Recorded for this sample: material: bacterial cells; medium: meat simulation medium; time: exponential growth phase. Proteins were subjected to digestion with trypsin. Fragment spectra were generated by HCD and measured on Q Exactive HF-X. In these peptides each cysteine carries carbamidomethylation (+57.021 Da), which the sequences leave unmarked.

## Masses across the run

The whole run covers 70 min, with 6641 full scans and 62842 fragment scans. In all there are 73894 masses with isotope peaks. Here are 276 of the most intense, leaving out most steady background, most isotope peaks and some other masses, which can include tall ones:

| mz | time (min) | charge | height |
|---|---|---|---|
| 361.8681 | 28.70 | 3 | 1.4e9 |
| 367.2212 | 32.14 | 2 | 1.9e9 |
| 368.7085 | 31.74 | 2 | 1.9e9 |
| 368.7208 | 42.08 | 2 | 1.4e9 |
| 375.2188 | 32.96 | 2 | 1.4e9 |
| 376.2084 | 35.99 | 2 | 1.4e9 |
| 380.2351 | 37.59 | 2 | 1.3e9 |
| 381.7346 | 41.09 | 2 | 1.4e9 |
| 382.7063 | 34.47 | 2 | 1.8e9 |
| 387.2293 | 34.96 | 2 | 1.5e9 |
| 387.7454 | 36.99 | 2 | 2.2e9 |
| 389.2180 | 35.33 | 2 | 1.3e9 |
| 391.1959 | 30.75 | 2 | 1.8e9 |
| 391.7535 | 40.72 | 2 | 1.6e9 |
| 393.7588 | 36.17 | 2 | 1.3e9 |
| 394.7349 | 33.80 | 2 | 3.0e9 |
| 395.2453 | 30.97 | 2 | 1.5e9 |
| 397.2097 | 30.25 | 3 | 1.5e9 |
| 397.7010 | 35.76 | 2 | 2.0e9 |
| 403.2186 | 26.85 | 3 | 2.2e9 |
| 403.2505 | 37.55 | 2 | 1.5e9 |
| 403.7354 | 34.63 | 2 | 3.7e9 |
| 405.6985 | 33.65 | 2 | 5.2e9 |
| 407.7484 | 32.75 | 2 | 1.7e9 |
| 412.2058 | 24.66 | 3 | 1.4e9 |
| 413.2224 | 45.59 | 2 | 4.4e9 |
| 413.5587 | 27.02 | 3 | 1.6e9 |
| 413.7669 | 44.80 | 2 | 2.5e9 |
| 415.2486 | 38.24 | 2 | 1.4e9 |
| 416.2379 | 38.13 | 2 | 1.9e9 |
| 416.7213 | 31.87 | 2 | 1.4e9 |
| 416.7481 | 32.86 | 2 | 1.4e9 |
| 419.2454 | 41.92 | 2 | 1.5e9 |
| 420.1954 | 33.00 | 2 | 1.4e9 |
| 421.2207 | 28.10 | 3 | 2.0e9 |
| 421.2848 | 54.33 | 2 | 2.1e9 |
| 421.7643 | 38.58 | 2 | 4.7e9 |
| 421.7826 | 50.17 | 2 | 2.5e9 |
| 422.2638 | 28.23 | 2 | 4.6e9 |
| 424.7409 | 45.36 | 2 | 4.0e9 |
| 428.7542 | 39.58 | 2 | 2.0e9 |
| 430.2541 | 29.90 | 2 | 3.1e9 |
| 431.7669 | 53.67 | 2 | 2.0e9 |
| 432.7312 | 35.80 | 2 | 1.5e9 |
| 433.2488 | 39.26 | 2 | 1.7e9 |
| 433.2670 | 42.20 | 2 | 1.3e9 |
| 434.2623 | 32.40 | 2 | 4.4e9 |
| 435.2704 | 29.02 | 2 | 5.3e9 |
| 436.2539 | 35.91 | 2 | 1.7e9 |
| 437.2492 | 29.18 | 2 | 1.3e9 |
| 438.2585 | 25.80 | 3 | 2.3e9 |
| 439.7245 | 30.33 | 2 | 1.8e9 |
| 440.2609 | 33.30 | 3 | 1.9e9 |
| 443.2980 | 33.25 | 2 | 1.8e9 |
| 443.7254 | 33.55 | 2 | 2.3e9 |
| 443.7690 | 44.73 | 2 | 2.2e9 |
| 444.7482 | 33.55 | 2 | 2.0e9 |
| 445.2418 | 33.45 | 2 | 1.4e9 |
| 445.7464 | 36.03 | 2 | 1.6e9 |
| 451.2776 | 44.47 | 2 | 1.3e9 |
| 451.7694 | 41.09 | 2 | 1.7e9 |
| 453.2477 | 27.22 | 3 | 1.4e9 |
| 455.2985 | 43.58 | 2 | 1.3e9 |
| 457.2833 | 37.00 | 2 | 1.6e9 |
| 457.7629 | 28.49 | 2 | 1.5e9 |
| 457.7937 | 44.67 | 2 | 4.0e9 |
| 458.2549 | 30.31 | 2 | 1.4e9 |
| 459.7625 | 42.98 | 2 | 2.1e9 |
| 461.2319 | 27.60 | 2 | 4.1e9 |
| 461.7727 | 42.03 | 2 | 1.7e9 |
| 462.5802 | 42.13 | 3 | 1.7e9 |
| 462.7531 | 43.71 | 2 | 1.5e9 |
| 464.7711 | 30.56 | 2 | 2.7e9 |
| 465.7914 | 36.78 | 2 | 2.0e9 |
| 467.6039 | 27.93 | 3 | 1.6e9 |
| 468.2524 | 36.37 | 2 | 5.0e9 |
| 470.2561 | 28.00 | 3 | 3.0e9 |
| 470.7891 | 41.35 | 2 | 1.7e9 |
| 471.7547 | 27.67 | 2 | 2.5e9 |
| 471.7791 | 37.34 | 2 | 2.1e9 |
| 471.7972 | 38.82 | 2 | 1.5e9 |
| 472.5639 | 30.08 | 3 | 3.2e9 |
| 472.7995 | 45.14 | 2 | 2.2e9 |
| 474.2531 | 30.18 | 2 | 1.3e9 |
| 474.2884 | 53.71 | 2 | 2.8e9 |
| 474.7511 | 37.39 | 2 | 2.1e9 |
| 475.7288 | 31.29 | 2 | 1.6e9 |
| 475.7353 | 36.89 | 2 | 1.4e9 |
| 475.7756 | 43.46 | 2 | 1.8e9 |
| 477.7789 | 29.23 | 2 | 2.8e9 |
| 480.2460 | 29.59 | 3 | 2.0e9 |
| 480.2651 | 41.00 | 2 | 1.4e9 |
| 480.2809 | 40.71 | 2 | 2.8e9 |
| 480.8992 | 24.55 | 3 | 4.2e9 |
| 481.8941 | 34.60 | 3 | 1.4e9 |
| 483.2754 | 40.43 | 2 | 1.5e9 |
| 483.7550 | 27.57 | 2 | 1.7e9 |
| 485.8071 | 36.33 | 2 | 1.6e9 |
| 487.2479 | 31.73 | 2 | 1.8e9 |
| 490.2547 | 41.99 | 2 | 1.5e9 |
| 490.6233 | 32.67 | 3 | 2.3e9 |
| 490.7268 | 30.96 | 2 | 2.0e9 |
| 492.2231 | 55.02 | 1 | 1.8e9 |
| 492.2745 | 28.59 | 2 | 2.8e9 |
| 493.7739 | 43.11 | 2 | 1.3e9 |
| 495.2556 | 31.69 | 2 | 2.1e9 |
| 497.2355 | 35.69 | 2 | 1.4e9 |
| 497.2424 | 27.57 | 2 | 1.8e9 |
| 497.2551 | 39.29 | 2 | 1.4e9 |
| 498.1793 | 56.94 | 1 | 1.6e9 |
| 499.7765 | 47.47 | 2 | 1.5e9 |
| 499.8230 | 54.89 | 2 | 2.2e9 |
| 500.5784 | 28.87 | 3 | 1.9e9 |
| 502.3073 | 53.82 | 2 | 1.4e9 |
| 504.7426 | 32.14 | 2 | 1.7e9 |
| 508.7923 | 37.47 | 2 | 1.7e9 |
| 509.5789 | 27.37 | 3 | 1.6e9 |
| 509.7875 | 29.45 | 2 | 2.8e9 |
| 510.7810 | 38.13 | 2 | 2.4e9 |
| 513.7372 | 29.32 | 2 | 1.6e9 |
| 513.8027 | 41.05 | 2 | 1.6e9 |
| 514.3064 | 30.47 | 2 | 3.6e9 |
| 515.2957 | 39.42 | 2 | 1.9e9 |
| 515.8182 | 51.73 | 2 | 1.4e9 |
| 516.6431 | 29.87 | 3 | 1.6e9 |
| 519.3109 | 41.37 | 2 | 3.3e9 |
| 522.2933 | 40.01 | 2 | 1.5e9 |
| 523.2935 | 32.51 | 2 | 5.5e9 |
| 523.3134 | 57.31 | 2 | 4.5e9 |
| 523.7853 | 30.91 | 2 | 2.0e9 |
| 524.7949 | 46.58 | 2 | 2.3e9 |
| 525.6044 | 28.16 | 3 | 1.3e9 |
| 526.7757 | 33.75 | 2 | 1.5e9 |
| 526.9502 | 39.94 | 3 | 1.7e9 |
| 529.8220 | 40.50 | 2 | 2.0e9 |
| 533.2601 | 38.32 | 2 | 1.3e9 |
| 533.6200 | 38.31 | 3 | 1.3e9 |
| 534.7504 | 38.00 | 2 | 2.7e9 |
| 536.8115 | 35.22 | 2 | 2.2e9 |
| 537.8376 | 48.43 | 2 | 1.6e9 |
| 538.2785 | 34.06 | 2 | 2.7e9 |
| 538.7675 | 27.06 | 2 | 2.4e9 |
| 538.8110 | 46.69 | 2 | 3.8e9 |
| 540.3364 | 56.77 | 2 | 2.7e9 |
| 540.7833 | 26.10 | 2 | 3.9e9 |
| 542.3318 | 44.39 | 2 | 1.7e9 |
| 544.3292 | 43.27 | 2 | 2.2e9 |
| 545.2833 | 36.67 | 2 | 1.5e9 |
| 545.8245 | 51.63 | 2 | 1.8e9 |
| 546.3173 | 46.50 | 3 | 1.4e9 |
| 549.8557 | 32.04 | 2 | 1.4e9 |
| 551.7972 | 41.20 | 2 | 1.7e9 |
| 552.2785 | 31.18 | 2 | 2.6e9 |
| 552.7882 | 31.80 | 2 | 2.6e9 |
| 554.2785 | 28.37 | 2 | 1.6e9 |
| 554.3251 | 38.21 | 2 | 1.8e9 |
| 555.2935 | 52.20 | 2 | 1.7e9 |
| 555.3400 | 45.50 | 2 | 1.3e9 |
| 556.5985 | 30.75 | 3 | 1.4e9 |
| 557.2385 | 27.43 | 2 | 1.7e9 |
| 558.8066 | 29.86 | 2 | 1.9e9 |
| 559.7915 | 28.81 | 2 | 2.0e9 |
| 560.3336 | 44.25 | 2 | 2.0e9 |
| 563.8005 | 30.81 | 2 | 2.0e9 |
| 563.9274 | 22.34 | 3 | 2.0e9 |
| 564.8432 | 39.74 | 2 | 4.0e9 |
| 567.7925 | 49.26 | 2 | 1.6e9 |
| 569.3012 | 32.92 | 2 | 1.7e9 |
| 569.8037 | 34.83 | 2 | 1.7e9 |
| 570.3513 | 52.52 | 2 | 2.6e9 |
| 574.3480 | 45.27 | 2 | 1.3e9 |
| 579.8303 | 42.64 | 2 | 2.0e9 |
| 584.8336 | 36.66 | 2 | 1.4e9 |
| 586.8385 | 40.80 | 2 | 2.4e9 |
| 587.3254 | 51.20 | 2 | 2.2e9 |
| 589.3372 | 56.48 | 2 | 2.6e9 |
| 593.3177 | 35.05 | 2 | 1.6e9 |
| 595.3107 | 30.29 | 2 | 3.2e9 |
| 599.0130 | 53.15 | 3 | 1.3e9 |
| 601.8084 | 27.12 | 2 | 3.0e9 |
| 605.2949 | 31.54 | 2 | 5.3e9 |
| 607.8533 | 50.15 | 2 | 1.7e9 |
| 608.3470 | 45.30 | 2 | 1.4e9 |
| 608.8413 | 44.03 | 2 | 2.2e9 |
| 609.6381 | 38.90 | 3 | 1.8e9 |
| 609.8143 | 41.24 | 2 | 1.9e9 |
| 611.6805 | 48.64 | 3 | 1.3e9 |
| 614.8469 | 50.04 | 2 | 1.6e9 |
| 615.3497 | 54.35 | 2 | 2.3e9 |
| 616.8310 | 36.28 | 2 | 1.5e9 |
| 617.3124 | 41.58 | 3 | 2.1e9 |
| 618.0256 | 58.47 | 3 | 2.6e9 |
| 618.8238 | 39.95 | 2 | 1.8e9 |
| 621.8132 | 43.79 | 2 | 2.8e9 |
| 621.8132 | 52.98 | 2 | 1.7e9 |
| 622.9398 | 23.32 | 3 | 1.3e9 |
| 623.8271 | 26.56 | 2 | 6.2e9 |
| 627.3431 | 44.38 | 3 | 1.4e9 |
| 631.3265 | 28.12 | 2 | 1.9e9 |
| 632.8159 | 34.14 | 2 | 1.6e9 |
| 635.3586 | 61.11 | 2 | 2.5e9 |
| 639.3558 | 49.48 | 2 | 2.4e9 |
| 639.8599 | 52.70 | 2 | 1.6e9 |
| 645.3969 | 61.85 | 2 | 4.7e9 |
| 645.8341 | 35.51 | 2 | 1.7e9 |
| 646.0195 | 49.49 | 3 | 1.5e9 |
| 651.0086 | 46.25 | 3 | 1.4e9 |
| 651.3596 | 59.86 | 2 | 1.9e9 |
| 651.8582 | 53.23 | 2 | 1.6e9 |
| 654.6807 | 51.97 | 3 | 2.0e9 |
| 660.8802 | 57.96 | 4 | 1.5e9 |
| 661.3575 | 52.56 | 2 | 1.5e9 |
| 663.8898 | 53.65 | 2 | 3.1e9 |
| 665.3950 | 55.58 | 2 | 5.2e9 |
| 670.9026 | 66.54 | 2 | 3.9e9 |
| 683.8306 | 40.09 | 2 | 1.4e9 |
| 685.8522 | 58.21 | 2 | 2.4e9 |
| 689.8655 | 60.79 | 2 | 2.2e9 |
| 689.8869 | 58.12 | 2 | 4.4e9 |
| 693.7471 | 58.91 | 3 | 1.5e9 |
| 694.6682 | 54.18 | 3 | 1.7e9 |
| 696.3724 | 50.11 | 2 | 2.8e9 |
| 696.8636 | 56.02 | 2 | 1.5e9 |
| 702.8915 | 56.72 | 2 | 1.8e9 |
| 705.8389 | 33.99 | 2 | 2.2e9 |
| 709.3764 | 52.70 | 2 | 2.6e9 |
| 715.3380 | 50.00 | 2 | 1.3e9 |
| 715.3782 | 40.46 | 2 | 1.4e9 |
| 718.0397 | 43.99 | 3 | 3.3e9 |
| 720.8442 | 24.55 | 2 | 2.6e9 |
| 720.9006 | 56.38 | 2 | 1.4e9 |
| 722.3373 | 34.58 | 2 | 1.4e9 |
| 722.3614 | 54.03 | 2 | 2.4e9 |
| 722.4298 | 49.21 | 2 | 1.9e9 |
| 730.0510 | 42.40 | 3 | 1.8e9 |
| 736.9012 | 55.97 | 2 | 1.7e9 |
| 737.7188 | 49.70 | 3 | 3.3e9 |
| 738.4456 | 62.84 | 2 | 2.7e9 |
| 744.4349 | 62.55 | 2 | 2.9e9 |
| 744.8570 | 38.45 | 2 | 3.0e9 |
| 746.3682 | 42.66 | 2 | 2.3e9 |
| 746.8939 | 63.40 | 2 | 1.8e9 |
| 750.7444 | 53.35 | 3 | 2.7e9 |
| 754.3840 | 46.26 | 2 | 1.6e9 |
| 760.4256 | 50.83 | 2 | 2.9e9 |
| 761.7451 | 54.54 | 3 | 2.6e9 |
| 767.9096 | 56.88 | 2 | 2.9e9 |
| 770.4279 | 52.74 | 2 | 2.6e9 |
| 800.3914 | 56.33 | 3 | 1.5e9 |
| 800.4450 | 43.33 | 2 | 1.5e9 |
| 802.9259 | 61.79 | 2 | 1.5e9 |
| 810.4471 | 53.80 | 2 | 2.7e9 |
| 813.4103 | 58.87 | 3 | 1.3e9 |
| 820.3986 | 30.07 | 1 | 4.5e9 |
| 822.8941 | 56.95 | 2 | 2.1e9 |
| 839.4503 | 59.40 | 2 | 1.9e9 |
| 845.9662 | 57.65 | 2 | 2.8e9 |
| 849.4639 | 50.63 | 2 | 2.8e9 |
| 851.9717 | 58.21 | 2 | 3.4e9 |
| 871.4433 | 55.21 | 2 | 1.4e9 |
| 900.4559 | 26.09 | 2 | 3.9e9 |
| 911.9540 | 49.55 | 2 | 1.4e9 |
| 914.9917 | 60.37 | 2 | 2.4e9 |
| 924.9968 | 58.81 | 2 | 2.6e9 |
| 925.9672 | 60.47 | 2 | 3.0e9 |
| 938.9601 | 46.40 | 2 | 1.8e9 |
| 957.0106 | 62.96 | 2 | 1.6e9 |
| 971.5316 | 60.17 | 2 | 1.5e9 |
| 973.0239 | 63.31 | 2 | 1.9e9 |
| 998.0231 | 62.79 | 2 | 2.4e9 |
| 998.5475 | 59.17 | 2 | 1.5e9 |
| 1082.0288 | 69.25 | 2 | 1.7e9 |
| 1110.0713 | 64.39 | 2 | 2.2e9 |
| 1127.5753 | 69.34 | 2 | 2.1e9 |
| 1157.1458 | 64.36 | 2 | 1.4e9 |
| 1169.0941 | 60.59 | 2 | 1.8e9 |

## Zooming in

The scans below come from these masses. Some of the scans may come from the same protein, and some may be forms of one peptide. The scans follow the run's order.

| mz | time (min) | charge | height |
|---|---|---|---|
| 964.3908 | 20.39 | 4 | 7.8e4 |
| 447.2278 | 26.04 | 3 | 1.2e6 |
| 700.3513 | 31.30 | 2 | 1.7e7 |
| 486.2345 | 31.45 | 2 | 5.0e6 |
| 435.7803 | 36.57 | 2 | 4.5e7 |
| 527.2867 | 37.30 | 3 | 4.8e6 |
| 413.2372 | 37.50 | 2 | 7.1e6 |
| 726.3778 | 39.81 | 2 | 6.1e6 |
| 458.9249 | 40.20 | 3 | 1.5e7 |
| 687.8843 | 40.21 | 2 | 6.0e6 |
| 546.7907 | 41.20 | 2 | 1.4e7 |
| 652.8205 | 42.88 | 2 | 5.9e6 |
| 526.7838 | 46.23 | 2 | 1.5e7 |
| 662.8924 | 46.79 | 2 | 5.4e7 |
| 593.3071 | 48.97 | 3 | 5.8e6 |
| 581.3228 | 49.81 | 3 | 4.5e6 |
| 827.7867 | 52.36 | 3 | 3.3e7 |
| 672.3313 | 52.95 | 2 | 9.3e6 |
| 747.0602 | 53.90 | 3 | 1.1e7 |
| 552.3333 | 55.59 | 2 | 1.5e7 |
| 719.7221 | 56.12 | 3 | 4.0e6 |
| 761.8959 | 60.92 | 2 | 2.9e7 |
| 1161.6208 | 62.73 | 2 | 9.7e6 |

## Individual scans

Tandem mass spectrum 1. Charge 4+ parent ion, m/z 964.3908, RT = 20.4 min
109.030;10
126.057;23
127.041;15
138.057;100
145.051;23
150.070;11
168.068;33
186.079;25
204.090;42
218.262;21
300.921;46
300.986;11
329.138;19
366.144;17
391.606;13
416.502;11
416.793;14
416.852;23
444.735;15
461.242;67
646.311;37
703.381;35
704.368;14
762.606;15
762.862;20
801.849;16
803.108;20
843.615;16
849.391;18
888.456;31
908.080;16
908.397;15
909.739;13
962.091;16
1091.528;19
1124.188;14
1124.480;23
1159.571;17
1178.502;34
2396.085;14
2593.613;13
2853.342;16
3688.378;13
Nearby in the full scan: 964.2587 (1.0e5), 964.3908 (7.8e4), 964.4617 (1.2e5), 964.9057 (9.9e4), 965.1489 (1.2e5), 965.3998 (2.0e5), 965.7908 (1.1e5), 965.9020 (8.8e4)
Annotation: -
Peptide call: not identified

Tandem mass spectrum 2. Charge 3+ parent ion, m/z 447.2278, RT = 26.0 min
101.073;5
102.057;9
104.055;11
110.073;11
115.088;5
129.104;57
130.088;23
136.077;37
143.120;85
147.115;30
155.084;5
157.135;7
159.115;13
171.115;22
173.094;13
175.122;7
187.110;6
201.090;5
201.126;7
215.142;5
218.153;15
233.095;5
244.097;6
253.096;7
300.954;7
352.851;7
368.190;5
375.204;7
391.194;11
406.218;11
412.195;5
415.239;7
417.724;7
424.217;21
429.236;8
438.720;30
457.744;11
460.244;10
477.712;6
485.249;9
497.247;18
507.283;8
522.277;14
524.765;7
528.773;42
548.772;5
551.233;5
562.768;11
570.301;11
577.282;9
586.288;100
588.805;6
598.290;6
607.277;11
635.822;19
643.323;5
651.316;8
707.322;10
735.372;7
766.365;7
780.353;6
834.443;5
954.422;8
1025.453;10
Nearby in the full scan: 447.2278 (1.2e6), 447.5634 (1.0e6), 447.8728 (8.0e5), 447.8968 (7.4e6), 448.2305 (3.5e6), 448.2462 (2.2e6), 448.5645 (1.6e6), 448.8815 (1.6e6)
Annotation:
y1	175.122
y5	607.277
y6	735.372
y6++	368.190
y7	834.443
y7++	417.724
y10++	588.805
E immonium	102.057
Y immonium	136.077
Peptide call: YNEVVKEDSTR (confidence 70%); anything else (confidence 30%)

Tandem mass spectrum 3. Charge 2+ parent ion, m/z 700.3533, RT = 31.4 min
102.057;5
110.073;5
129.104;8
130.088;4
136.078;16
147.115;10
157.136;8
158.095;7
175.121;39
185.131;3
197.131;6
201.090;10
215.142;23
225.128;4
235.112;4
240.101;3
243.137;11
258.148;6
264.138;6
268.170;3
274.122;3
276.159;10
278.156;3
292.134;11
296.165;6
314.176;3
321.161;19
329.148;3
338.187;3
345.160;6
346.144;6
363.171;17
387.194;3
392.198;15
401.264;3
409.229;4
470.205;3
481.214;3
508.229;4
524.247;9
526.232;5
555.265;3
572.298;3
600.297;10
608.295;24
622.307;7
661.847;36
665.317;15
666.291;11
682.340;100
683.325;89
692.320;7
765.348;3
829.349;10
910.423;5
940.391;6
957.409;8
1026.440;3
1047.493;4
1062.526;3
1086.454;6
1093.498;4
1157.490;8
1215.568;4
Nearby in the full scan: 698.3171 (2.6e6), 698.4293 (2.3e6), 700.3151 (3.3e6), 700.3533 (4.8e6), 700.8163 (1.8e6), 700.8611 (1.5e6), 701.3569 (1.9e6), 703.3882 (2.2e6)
Annotation:
y1	147.115
y2	276.159
y7	910.423
y8	1047.493
y8++	524.247
y10++	608.295
b2	185.131
y1-H2O	129.104
y1-NH3	130.088
y2-H2O	258.148
y3-H2O	387.194
a2	157.136
E immonium	102.057
H immonium	110.073
Y immonium	136.078
Peptide call: ALPAHYQDVEEK (confidence 90%)
Probable second peptide in the scan: ELAEQYNM(ox)EEK (2+), giving b2 243.137, b3 314.176, y6 829.349, y7 957.409, y8 1086.454, y9 1157.490

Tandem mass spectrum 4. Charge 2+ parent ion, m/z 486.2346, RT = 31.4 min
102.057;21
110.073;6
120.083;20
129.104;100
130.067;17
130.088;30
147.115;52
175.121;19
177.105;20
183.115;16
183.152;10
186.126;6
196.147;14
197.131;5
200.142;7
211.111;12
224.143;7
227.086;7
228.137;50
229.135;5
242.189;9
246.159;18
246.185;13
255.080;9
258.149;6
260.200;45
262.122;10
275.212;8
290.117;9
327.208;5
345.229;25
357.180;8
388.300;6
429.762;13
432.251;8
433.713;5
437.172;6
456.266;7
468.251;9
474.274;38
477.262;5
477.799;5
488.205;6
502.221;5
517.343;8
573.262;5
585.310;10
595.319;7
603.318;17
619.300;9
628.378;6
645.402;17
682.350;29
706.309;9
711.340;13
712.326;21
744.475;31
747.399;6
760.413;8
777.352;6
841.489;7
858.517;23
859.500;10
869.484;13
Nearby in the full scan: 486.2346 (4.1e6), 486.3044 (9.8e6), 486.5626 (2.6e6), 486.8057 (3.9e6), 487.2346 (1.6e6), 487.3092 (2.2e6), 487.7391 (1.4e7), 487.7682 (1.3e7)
Annotation: -
Peptide call: not identified

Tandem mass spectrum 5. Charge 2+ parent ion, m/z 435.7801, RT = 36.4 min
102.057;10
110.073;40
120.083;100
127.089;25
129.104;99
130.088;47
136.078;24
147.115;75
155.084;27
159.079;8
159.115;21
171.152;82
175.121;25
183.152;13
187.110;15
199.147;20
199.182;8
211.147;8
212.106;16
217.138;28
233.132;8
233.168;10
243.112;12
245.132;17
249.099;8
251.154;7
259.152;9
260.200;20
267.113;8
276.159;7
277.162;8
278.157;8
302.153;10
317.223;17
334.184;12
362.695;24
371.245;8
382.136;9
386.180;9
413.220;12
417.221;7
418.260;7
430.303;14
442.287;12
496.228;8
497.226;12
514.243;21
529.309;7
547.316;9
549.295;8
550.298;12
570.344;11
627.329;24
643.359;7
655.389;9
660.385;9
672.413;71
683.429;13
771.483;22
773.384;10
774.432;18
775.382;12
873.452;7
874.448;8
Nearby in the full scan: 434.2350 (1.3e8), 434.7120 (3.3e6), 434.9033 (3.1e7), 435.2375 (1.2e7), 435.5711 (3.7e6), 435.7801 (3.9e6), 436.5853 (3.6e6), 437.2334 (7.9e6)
Annotation:
y1	147.115
y2	260.200
y3	317.223
y6	672.413
y7	771.483
b2	199.147
y1-H2O	129.104
y1-NH3	130.088
y6-NH3	655.389
a2	171.152
internal NQLG	413.220
Peptide call: VVNQLGLK (confidence 99%)

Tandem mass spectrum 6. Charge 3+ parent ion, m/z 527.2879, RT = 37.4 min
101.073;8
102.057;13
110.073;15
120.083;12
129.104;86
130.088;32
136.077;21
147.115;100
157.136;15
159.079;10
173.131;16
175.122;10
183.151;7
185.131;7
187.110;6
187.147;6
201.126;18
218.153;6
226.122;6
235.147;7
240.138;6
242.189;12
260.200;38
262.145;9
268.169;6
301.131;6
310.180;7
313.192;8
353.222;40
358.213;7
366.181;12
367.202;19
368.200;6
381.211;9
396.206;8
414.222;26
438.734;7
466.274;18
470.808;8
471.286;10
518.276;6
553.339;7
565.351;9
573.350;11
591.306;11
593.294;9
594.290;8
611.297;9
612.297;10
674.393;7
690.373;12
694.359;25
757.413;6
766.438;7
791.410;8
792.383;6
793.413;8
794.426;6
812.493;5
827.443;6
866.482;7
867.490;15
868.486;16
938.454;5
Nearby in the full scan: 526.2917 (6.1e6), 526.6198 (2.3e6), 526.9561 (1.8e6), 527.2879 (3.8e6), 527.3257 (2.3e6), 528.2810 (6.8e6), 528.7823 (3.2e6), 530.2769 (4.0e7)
Annotation:
y1	147.115
y2	310.180
y3	367.202
y4	466.274
y8	938.454
b2	242.189
b7	757.413
y1-H2O	129.104
y1-NH3	130.088
y11-H2O++	611.297
b5-H2O	553.339
E immonium	102.057
Y immonium	136.077
Peptide call: KIVETADEEVVGYK (confidence 99%)

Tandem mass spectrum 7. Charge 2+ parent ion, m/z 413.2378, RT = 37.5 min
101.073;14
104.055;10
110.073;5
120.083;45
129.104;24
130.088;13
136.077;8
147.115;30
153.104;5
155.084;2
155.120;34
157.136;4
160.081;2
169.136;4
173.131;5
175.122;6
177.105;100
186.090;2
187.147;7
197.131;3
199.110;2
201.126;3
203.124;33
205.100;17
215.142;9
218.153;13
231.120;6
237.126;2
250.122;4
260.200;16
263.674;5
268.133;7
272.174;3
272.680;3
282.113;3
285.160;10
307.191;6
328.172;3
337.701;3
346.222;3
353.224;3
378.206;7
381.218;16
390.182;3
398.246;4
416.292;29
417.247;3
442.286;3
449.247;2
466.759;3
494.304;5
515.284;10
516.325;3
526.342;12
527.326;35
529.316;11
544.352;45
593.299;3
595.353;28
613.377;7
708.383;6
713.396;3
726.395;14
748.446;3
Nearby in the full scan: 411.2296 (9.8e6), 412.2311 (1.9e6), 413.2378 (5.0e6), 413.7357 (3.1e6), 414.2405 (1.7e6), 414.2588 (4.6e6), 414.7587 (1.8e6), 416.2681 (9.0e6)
Annotation:
y1	147.115
y2	218.153
y3	381.218
y4	494.304
y5	595.353
y6	726.395
b2	231.120
y1-H2O	129.104
y1-NH3	130.088
y2-NH3	201.126
y6-H2O	708.383
a2	203.124
internal TLY	378.206
internal TLYA	449.247
M immonium	104.055
Y immonium	136.077
Peptide call: VMTLYAK (confidence 99%)

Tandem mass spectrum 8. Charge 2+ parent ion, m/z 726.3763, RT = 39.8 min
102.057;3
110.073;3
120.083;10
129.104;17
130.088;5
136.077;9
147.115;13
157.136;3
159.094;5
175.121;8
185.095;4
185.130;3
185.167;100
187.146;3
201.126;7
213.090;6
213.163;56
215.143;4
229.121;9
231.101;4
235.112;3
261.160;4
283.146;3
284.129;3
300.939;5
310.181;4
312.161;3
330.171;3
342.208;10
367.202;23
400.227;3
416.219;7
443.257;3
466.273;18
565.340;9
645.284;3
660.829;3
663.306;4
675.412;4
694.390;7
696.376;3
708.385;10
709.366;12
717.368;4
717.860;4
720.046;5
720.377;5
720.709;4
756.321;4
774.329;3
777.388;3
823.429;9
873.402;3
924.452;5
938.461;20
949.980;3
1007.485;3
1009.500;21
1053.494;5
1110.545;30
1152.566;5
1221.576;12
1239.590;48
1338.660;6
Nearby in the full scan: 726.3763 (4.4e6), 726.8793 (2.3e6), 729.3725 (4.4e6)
Compared with scan 6, the neutral mass is about 128.10 Da lighter. The peaks in common include scan 6's y1, y2, y3, y4 and y8.
Annotation:
y1	147.115
y2	310.181
y3	367.202
y4	466.273
y5	565.340
y6	694.390
y7	823.429
y8	938.461
y9	1009.500
y10	1110.545
y11	1239.590
y12	1338.660
b2	213.163
b3	342.208
b4	443.257
y1-H2O	129.104
y1-NH3	130.088
y11-H2O	1221.576
y12-H2O++	660.829
a2	185.167
prec-H2O++	717.368
prec-NH3++	717.860
internal VE-CO	201.126
internal ET-H2O	213.090
internal VE	229.121
internal ET	231.101
internal VET-H2O	312.161
internal VET	330.171
E immonium	102.057
Y immonium	136.077
Peptide call: IVETADEEVVGYK (confidence 99%)

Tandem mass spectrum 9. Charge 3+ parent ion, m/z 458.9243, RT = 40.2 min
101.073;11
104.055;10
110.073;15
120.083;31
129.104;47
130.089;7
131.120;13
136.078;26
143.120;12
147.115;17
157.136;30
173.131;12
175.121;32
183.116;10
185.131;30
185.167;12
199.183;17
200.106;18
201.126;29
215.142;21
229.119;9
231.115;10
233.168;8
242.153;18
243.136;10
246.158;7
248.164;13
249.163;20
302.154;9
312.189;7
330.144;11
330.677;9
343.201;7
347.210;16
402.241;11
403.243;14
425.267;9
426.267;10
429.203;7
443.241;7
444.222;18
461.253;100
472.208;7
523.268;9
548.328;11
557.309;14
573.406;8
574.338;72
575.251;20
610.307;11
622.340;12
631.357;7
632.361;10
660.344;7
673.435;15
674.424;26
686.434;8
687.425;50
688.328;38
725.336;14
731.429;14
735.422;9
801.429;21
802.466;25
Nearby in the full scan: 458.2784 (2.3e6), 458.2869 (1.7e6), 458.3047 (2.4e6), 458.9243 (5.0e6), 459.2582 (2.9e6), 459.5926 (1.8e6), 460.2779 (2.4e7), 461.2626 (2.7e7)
Annotation:
y1	175.121
y2	246.158
y3	347.210
y4	461.253
y5	574.338
y6	687.425
b5	575.251
b7	801.429
y4-H2O	443.241
y4-NH3	444.222
y5-NH3	557.309
internal EDAI	429.203
M immonium	104.055
Peptide call: MKEDAILINTAR (confidence 98%)

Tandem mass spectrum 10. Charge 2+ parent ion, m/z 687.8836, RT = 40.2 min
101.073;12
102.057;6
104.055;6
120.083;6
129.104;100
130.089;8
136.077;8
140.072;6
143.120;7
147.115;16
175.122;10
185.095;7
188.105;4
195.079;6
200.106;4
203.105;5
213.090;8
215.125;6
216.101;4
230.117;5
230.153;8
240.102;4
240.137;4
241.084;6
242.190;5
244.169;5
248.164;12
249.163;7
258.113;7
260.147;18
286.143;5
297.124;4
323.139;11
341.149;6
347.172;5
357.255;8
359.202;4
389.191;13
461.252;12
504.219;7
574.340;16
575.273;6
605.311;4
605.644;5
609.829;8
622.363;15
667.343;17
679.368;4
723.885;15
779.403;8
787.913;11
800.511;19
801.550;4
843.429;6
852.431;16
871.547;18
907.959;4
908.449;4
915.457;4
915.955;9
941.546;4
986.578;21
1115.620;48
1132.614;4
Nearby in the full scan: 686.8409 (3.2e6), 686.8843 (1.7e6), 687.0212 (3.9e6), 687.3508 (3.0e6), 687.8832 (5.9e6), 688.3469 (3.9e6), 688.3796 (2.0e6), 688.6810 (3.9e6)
The same neutral mass as scan 9, at another charge and at about the same time. The peaks in common include scan 9's y1, y4 and y5.
Annotation:
y1	175.122
y4	461.252
y5	574.340
y7	800.511
y8	871.547
y9	986.578
y10	1115.620
y11++	622.363
b2	260.147
b3	389.191
b4	504.219
prec-NH3++	679.368
E immonium	102.057
M immonium	104.055
Peptide call: MKEDAILINTAR (confidence 99%)

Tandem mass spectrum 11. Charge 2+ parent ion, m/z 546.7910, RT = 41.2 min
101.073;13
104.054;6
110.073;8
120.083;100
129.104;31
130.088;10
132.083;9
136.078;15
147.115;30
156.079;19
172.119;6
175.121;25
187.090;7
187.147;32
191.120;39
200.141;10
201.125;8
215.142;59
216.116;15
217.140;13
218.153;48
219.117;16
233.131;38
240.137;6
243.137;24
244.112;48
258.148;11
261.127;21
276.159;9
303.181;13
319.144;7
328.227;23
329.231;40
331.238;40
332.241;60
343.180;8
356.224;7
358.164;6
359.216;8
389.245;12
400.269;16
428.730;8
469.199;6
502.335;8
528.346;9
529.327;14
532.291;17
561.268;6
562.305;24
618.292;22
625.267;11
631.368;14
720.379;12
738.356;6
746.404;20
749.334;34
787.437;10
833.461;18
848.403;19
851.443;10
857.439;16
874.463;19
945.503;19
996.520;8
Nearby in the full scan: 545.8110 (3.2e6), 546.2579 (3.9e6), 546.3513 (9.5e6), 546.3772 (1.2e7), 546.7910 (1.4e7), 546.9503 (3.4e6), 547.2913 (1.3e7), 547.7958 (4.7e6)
Annotation:
y1	147.115
y2	276.159
y3	389.245
y4	502.335
y6	746.404
y7	874.463
y8	945.503
b2	219.117
y1-H2O	129.104
y1-NH3	130.088
y2-H2O	258.148
y7-NH3	857.439
y7-H2O++	428.730
a2	191.120
internal ELL	356.224
internal DEL	358.164
Q immonium	101.073
F immonium	120.083
Peptide call: FAQDELLEK (confidence 99%)
Probable second peptide in the scan: GWVMAEDAGR (2+), giving y1 175.121, b2 244.112, y3 303.181, b3 343.180, y6 618.292, y7 749.334, y8 848.403

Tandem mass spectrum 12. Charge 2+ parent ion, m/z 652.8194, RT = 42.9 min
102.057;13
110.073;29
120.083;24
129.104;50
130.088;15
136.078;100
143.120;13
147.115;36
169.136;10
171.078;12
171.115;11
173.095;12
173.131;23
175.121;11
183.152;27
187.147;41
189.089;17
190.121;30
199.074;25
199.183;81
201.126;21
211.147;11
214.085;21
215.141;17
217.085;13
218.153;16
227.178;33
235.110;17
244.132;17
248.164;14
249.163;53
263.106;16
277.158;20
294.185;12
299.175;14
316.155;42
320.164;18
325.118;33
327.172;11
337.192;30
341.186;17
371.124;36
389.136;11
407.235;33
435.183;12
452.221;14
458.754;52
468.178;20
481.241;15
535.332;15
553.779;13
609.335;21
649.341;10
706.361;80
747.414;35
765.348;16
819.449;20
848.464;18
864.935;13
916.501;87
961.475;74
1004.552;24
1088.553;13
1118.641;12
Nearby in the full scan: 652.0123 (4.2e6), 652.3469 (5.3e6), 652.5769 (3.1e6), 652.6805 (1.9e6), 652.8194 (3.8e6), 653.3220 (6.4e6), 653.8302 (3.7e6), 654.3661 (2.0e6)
Annotation:
y1	147.115
y2	248.164
y5	649.341
y6	706.361
y7	819.449
y8	916.501
y8++	458.754
y10	1088.553
b2	217.085
b4	389.136
y1-H2O	129.104
y1-NH3	130.088
b2-H2O	199.074
b4-H2O	371.124
b5-H2O	468.178
a1	102.057
a2	189.089
Peptide call: ESGDPLGTNWTK (confidence 99%)

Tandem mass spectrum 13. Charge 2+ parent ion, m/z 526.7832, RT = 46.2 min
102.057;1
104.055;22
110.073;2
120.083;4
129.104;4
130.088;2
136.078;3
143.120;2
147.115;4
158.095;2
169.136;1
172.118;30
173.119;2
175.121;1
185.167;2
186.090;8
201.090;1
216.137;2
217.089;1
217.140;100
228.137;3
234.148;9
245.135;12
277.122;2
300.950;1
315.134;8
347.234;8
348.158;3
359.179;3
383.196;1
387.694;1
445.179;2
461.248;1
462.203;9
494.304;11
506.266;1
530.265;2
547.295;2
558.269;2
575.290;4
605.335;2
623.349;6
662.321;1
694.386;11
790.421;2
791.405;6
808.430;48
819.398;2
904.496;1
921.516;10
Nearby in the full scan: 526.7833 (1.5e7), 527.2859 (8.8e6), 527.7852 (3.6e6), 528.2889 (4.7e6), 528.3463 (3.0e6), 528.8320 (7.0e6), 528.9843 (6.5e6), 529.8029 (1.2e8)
Annotation:
y1	147.115
y2	234.148
y3	347.234
y4	494.304
y5	623.349
y6	694.386
y7	808.430
y8	921.516
b2	245.135
b3	359.179
y1-H2O	129.104
y1-NH3	130.088
y2-H2O	216.137
y5-H2O	605.335
y7-H2O	790.421
y7-NH3	791.405
y8-NH3	904.496
a2	217.140
internal NA-CO	158.095
internal NA	186.090
internal AE	201.090
internal IN	228.137
internal EF	277.122
internal NAE	315.134
internal AEF	348.158
internal AEFL	461.248
internal NAEF	462.203
E immonium	102.057
M immonium	104.055
F immonium	120.083
Peptide call: MINAEFLSK (confidence 99%)

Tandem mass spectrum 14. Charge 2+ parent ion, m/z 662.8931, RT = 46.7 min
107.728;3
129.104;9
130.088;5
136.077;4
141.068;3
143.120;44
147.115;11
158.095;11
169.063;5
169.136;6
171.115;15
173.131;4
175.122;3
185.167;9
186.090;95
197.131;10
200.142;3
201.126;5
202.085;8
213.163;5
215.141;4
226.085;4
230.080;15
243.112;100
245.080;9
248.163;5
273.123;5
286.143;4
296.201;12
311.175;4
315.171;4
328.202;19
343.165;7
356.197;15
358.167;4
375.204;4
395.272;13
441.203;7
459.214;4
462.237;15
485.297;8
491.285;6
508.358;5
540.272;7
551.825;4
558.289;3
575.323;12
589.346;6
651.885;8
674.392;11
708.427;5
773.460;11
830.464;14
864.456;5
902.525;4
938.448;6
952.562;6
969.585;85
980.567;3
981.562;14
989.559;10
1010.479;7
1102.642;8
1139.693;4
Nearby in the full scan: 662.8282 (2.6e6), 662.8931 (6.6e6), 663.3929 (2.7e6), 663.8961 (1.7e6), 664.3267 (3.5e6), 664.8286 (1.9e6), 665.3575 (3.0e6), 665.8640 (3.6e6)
Annotation:
y1	147.115
y3	375.204
y4	462.237
y5	575.323
y6	674.392
y7	773.460
y9	969.585
y9++	485.297
y11	1139.693
b2	186.090
b3	243.112
b4	356.197
y1-H2O	129.104
y1-NH3	130.088
y9-NH3	952.562
b2-NH3	169.063
b3-NH3	226.085
a2	158.095
a4	328.202
internal GI-CO	143.120
internal PV-CO	169.136
internal GI	171.115
internal IS-CO	173.131
internal VI-CO	185.167
internal PV	197.131
internal IS	201.126
internal SN	202.085
internal VI	213.163
internal PVV	296.201
internal ISN	315.171
internal PVVV	395.272
internal PVVVI	508.358
Peptide call: NAGIPVVVISNNK (confidence 99%)

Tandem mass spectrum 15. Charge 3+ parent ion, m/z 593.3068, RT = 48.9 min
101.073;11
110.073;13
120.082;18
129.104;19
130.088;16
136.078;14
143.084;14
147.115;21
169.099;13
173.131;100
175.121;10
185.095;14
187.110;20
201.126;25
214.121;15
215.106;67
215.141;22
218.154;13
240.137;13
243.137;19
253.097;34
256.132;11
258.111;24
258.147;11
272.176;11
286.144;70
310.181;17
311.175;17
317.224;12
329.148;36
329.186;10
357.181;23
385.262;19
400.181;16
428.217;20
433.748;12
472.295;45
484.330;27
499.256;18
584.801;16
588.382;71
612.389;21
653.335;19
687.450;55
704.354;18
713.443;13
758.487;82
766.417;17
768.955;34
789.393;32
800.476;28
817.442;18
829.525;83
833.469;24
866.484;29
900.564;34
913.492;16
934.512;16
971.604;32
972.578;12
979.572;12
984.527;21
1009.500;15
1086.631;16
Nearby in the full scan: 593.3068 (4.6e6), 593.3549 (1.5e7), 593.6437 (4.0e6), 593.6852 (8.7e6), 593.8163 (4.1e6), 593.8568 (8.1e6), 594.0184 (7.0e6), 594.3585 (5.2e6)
Annotation:
y1	147.115
y2	310.181
y9	1009.500
y14++	789.393
b2	201.126
b3	258.147
b9++	499.256
y1-H2O	129.104
y1-NH3	130.088
b3-H2O	240.137
a2	173.131
H immonium	110.073
F immonium	120.082
Y immonium	136.078
Peptide call: TVGFNHIDLEAAAEYK (confidence 90%)
Probable second peptide in the scan: VDAAAAVGTLVAK (2+), giving b2 215.106, y2 218.154, b3 286.144, y3 317.224, b4 357.181, b5 428.217, y6 588.382, y7 687.450, y8 758.487, y9 829.525, y10 900.564, y11 971.604, y12 1086.631

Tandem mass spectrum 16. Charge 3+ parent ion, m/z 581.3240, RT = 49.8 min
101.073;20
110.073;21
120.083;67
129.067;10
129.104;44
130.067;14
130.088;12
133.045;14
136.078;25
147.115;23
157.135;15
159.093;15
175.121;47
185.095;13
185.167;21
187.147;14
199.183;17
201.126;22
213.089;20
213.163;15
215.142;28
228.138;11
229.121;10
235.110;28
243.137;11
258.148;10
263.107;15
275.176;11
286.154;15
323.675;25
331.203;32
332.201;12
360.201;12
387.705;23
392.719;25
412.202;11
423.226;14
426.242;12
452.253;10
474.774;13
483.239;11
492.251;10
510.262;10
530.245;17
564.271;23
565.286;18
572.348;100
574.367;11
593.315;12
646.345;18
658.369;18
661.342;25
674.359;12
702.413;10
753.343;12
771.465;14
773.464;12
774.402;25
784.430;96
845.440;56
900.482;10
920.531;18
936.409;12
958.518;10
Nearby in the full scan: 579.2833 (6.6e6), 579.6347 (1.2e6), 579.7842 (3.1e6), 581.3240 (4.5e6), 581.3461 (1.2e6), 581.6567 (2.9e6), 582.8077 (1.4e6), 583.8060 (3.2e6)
Annotation:
y1	147.115
y2	275.176
y5	572.348
y7	784.430
y7++	392.719
b5	646.345
b5++	323.675
b6	774.402
b6++	387.705
b7	845.440
b7++	423.226
b8	958.518
y1-H2O	129.104
y1-NH3	130.088
y2-NH3	258.148
internal PWQ	412.202
internal PTVQ	426.242
internal PWQA	483.239
internal PDPTV	510.262
Q immonium	101.073
F immonium	120.083
W immonium	159.093
Peptide call: KFSPWQALPDPTVQK (confidence 99%)

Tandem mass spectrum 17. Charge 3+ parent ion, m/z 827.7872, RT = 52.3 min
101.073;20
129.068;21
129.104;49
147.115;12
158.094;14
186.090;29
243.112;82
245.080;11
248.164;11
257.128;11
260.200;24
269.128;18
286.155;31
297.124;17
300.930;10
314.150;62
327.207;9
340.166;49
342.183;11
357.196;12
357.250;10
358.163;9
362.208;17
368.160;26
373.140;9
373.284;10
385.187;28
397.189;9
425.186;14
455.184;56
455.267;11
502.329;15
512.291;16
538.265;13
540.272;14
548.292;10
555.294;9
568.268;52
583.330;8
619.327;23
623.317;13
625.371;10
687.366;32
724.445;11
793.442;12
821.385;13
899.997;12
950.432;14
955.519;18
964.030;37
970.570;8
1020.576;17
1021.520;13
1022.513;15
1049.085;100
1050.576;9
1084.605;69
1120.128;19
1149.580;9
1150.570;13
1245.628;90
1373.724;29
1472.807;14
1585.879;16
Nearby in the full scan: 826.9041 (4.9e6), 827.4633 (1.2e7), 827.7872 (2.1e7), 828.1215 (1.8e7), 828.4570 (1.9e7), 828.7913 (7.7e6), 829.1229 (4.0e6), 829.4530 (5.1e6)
Annotation:
y1	147.115
y2	248.164
y3	362.208
y4	548.292
y5	619.327
y7	821.385
y8	950.432
y11	1245.628
y11++	623.317
y12	1373.724
y12++	687.366
y13	1472.807
y14	1585.879
y14++	793.442
y16++	899.997
y17++	964.030
y18++	1020.576
y19++	1049.085
y20++	1084.605
y21++	1120.128
b2	129.068
b3	243.112
b4	314.150
b5	385.187
b7	555.294
y1-H2O	129.104
y17-NH3++	955.519
b4-NH3	297.124
b5-NH3	368.160
b6-NH3	425.186
b7-NH3	538.265
a2	101.073
a4	286.155
a5	357.196
internal AN-CO	158.094
internal AN	186.090
internal ANA	257.128
internal NVL	327.207
internal QNV	342.183
internal IQNV	455.267
Peptide call: GANAAGIQNVLVKPVVESDAWNTK (confidence 99%)

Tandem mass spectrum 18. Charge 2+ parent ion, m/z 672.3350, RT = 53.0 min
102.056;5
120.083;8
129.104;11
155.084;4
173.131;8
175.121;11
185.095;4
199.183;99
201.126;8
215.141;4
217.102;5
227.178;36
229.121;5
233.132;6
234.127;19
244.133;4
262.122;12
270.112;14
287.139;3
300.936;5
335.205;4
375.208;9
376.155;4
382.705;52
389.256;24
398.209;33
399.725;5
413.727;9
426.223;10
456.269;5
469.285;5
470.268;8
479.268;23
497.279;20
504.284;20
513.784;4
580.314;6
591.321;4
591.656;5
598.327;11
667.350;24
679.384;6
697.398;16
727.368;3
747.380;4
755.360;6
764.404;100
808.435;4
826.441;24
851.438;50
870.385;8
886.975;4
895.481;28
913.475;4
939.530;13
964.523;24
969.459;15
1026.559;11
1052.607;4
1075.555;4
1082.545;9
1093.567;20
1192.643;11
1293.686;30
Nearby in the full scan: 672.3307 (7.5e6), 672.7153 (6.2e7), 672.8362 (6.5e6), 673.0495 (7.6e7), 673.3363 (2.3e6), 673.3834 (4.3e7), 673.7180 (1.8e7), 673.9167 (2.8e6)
Annotation:
y1	175.121
y6	755.360
y7	870.385
y8	969.459
y9	1082.545
b2	262.122
b3	375.208
b4-H2O	456.269
a2	234.127
F immonium	120.083
Peptide call: NFIVDSQMFSR (confidence 90%)

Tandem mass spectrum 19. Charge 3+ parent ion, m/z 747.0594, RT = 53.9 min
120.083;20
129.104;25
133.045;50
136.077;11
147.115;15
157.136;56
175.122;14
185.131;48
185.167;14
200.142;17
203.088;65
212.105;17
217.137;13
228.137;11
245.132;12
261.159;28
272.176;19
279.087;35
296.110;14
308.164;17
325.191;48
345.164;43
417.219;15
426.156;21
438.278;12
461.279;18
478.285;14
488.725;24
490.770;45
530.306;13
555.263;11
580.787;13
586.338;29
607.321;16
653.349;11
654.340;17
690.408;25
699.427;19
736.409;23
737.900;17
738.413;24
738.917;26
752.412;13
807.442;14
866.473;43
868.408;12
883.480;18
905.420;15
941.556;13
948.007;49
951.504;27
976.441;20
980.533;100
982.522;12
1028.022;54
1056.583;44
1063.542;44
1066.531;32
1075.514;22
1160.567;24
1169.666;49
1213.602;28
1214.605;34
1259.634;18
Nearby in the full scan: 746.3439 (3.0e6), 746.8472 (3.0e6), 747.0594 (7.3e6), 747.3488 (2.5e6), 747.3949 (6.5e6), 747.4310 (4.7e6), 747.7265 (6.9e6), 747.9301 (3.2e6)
Annotation:
y1	147.115
y2	261.159
y4	461.279
y6	736.409
y7	883.480
y8	980.533
y8++	490.770
y15++	866.473
y16++	948.007
y17++	1028.022
y18++	1063.542
b2	185.131
b3	345.164
b10	1160.567
b10++	580.787
b11	1259.634
y1-H2O	129.104
a2	157.136
F immonium	120.083
C(cam) immonium	133.045
Y immonium	136.077
Peptide call: IACYGVRPNEVPFFQSLNK (confidence 99%)
Probable second peptide in the scan: M(ox)MFDGSSIEGFVR (2+), giving y1 175.122, b2 279.087, b3 426.156, y4 478.285, y7 807.442, y9 951.504, y10 1066.531, y11 1213.602

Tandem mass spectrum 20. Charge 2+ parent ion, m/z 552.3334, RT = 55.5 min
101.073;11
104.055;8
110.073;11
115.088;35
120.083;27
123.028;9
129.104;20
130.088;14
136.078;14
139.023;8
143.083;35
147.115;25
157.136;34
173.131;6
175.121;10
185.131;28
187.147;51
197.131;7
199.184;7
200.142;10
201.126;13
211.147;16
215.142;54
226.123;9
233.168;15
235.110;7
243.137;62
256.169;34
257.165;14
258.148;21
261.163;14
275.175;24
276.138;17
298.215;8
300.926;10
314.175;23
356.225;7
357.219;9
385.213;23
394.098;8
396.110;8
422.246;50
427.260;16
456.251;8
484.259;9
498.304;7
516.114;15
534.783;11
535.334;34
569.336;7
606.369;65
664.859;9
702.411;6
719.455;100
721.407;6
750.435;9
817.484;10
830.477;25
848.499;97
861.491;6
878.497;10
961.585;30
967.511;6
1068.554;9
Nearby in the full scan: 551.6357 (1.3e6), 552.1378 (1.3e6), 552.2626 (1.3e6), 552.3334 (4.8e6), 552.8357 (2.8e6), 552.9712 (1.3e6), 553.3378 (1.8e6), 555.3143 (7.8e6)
Annotation:
y1	147.115
y2	275.175
y3	422.246
y4	535.334
y5	606.369
y6	719.455
y7	848.499
y8	961.585
b2	143.083
b3	256.169
b4	385.213
b5	498.304
b6	569.336
y1-H2O	129.104
y1-NH3	130.088
y2-H2O	257.165
y2-NH3	258.148
a2	115.088
a4	357.219
internal AI-CO	157.136
internal AI	185.131
internal IE-CO	215.142
internal LF-CO	233.168
internal IE	243.137
internal LF	261.163
internal FQ	276.138
internal LAL	298.215
internal AIE	314.175
internal IEL	356.225
internal AIEL	427.260
Q immonium	101.073
F immonium	120.083
Peptide call: AAIELALFQK (confidence 99%)

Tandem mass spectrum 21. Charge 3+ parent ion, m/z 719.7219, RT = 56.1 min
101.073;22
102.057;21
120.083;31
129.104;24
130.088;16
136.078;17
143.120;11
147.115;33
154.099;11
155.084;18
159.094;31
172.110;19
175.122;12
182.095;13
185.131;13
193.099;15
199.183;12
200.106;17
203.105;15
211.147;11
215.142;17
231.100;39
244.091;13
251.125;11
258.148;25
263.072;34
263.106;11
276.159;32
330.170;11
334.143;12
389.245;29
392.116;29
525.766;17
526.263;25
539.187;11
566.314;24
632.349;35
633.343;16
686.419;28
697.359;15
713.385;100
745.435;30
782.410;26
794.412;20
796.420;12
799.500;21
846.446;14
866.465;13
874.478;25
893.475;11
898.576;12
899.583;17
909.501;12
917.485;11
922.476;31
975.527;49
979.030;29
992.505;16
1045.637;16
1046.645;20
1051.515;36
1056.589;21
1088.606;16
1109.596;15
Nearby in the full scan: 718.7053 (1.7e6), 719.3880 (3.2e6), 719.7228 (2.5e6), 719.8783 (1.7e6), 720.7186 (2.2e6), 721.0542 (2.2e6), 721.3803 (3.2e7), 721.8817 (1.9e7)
Annotation:
y1	147.115
y2	276.159
y3	389.245
y5	632.349
y6	745.435
y7	874.478
y8	975.527
y9	1088.606
y16++	979.030
b2	200.106
y1-H2O	129.104
y1-NH3	130.088
y2-H2O	258.148
b2-H2O	182.095
b5-NH3	566.314
b7-NH3	794.412
b9-NH3	1051.515
b9-H2O++	525.766
b9-NH3++	526.263
b12-H2O++	697.359
b14-H2O++	782.410
a1	101.073
a2	172.110
prec-H2O+++	713.385
internal AL	185.131
internal TE-CO	203.105
internal LT	215.142
internal TE	231.100
E immonium	102.057
W immonium	159.094
Peptide call: QALNRPMQELTELGWIEK isolated at M+1 (confidence 99%)

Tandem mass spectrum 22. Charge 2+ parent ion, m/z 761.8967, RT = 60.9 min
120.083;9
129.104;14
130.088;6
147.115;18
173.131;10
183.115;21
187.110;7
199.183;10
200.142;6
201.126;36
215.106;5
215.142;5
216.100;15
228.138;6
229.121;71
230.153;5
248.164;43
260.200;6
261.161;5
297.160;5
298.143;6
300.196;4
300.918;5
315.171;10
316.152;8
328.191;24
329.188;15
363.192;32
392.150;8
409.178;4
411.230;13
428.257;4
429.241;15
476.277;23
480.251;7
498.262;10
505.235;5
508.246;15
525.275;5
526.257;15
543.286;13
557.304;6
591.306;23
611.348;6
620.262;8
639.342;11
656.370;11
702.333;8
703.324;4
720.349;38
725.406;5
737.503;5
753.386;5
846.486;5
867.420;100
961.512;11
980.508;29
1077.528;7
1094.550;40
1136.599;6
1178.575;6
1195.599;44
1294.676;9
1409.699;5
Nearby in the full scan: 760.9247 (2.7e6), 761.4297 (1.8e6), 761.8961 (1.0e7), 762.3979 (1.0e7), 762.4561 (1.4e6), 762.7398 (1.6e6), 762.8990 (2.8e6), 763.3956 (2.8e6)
Annotation:
y1	147.115
y2	248.164
y3	363.192
y4	476.277
y5	591.306
y6	720.349
y7	867.420
y8	980.508
y9	1094.550
y10	1195.599
y11	1294.676
y12	1409.699
b2	229.121
b3	328.191
b4	429.241
b5	543.286
b6	656.370
y1-H2O	129.104
y1-NH3	130.088
y2-H2O	230.153
y6-H2O	702.333
y6-NH3	703.324
y9-NH3	1077.528
y10-NH3	1178.575
b4-H2O	411.230
b5-H2O	525.275
b5-NH3	526.257
b6-NH3	639.342
a2	201.126
a3	300.196
prec-NH3++	753.386
internal DV-CO	187.110
internal NL-CO	200.142
internal DV	215.106
internal TN	216.100
internal NL	228.138
internal LF	261.161
internal VTN-H2O	297.160
internal DVT-H2O	298.143
internal VTN	315.171
internal DVT	316.152
internal TNL	329.188
internal FED	392.150
internal VTNL	428.257
internal LFED	505.235
F immonium	120.083
Peptide call: LDVTNLFEDIDTK (confidence 99%)

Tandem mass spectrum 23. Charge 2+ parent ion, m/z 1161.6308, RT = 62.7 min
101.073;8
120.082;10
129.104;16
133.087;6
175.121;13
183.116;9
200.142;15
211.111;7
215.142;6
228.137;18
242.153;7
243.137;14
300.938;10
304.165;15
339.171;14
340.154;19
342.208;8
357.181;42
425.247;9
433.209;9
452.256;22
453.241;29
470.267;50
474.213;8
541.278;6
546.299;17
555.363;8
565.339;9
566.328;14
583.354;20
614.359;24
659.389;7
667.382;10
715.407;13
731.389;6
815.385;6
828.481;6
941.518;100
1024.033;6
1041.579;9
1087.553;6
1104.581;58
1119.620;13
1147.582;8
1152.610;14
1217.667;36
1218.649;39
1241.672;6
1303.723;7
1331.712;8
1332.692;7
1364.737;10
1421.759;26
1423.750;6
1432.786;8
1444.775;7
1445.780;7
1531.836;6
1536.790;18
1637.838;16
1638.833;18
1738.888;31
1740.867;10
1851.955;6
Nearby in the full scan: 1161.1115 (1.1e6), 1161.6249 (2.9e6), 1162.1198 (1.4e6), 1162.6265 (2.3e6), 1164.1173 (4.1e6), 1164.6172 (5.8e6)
Annotation:
y1	175.121
y2	304.165
y3	433.209
y4	546.299
y8	941.518
y9	1104.581
y10	1217.667
y11	1364.737
y12	1421.759
y13	1536.790
y14	1637.838
y15	1738.888
b2	228.137
b3	357.181
b4	470.267
b5	583.354
y9-NH3	1087.553
b2-NH3	211.111
b3-H2O	339.171
b3-NH3	340.154
b4-H2O	452.256
b4-NH3	453.241
b5-H2O	565.339
b5-NH3	566.328
a1	101.073
a2	200.142
prec-NH3++	1152.610
internal IT	215.142
internal EL	243.137
internal VEL	342.208
F immonium	120.082
y14 13C	1638.833
Peptide call: QVELITTDGFLYPNAILEER isolated at M+1 (confidence 90%)

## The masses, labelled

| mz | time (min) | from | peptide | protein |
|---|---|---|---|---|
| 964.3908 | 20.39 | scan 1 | unassigned | - |
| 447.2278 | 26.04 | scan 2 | YNEVVKEDSTR (uncertain) | Uncharacterized protein (A0AAW9JR22), if the peptide is right |
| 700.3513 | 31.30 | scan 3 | ALPAHYQDVEEK | Uncharacterized protein (A0AAW9JR22) |
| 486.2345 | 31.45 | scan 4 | unassigned | - |
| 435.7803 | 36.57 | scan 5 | VVNQLGLK | YqeG family HAD IIIA-type phosphatase (A0AAW9JWY3) |
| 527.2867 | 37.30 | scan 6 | KIVETADEEVVGYK | Uncharacterized protein (A0AAW9JR22) |
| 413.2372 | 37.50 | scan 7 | VMTLYAK | MarR family transcriptional regulator (A0AAW9K268) |
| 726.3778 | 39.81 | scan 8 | IVETADEEVVGYK | Uncharacterized protein (A0AAW9JR22) |
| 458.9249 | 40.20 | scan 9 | MKEDAILINTAR | 2-hydroxyacid dehydrogenase (A0AAW9JW46) |
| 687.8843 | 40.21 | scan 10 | MKEDAILINTAR | 2-hydroxyacid dehydrogenase (A0AAW9JW46) |
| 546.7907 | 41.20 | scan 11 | FAQDELLEK | Uncharacterized protein (A0AAW9JR22) |
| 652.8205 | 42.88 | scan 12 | ESGDPLGTNWTK | MarR family transcriptional regulator (A0AAW9K268) |
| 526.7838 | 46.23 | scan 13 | MINAEFLSK | 2-hydroxyacid dehydrogenase (A0AAW9JW46) |
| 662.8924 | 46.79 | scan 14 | NAGIPVVVISNNK | YqeG family HAD IIIA-type phosphatase (A0AAW9JWY3) |
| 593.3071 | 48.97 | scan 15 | TVGFNHIDLEAAAEYK | 2-hydroxyacid dehydrogenase (A0AAW9JW46) |
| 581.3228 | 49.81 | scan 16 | KFSPWQALPDPTVQK | 2-hydroxyacid dehydrogenase (A0AAW9JW46) |
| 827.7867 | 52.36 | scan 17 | GANAAGIQNVLVKPVVESDAWNTK | YqeG family HAD IIIA-type phosphatase (A0AAW9JWY3) |
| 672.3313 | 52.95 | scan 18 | NFIVDSQMFSR | 2-hydroxyacid dehydrogenase (A0AAW9JW46) |
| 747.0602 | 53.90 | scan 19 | IACYGVRPNEVPFFQSLNK | 2-hydroxyacid dehydrogenase (A0AAW9JW46) |
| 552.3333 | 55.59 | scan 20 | AAIELALFQK | Uncharacterized protein (A0AAW9JR22) |
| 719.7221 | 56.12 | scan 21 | QALNRPMQELTELGWIEK isolated at M+1 | MarR family transcriptional regulator (A0AAW9K268) |
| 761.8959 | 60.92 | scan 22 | LDVTNLFEDIDTK | Uncharacterized protein (A0AAW9JR22) |
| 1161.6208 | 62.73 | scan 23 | QVELITTDGFLYPNAILEER isolated at M+1 | - |

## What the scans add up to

- Scans 3, 6, 8, 11, 20 and 22: 6 peptides of Uncharacterized protein (RAK27_04780, A0AAW9JR22). These scans cover residues 49-60, 99-107, 149-162, 165-174 and 188-200 of its 220 residues. Scan 2 may belong here too.
- Scans 5, 14 and 17: 3 peptides of YqeG family HAD IIIA-type phosphatase (RAK27_15815, A0AAW9JWY3). These scans cover residues 59-71, 78-85 and 125-148 of its 178 residues.
- Scans 7, 12 and 21: 3 peptides of MarR family transcriptional regulator (RAK27_02490, A0AAW9K268). These scans cover residues 66-83 and 122-140 of its 150 residues.
- Scans 9, 10, 13, 15, 16, 18 and 19: 6 peptides of 2-hydroxyacid dehydrogenase (RAK27_14220, A0AAW9JW46). These scans cover residues 4-22, 76-91, 131-141, 215-235 and 271-285 of its 337 residues.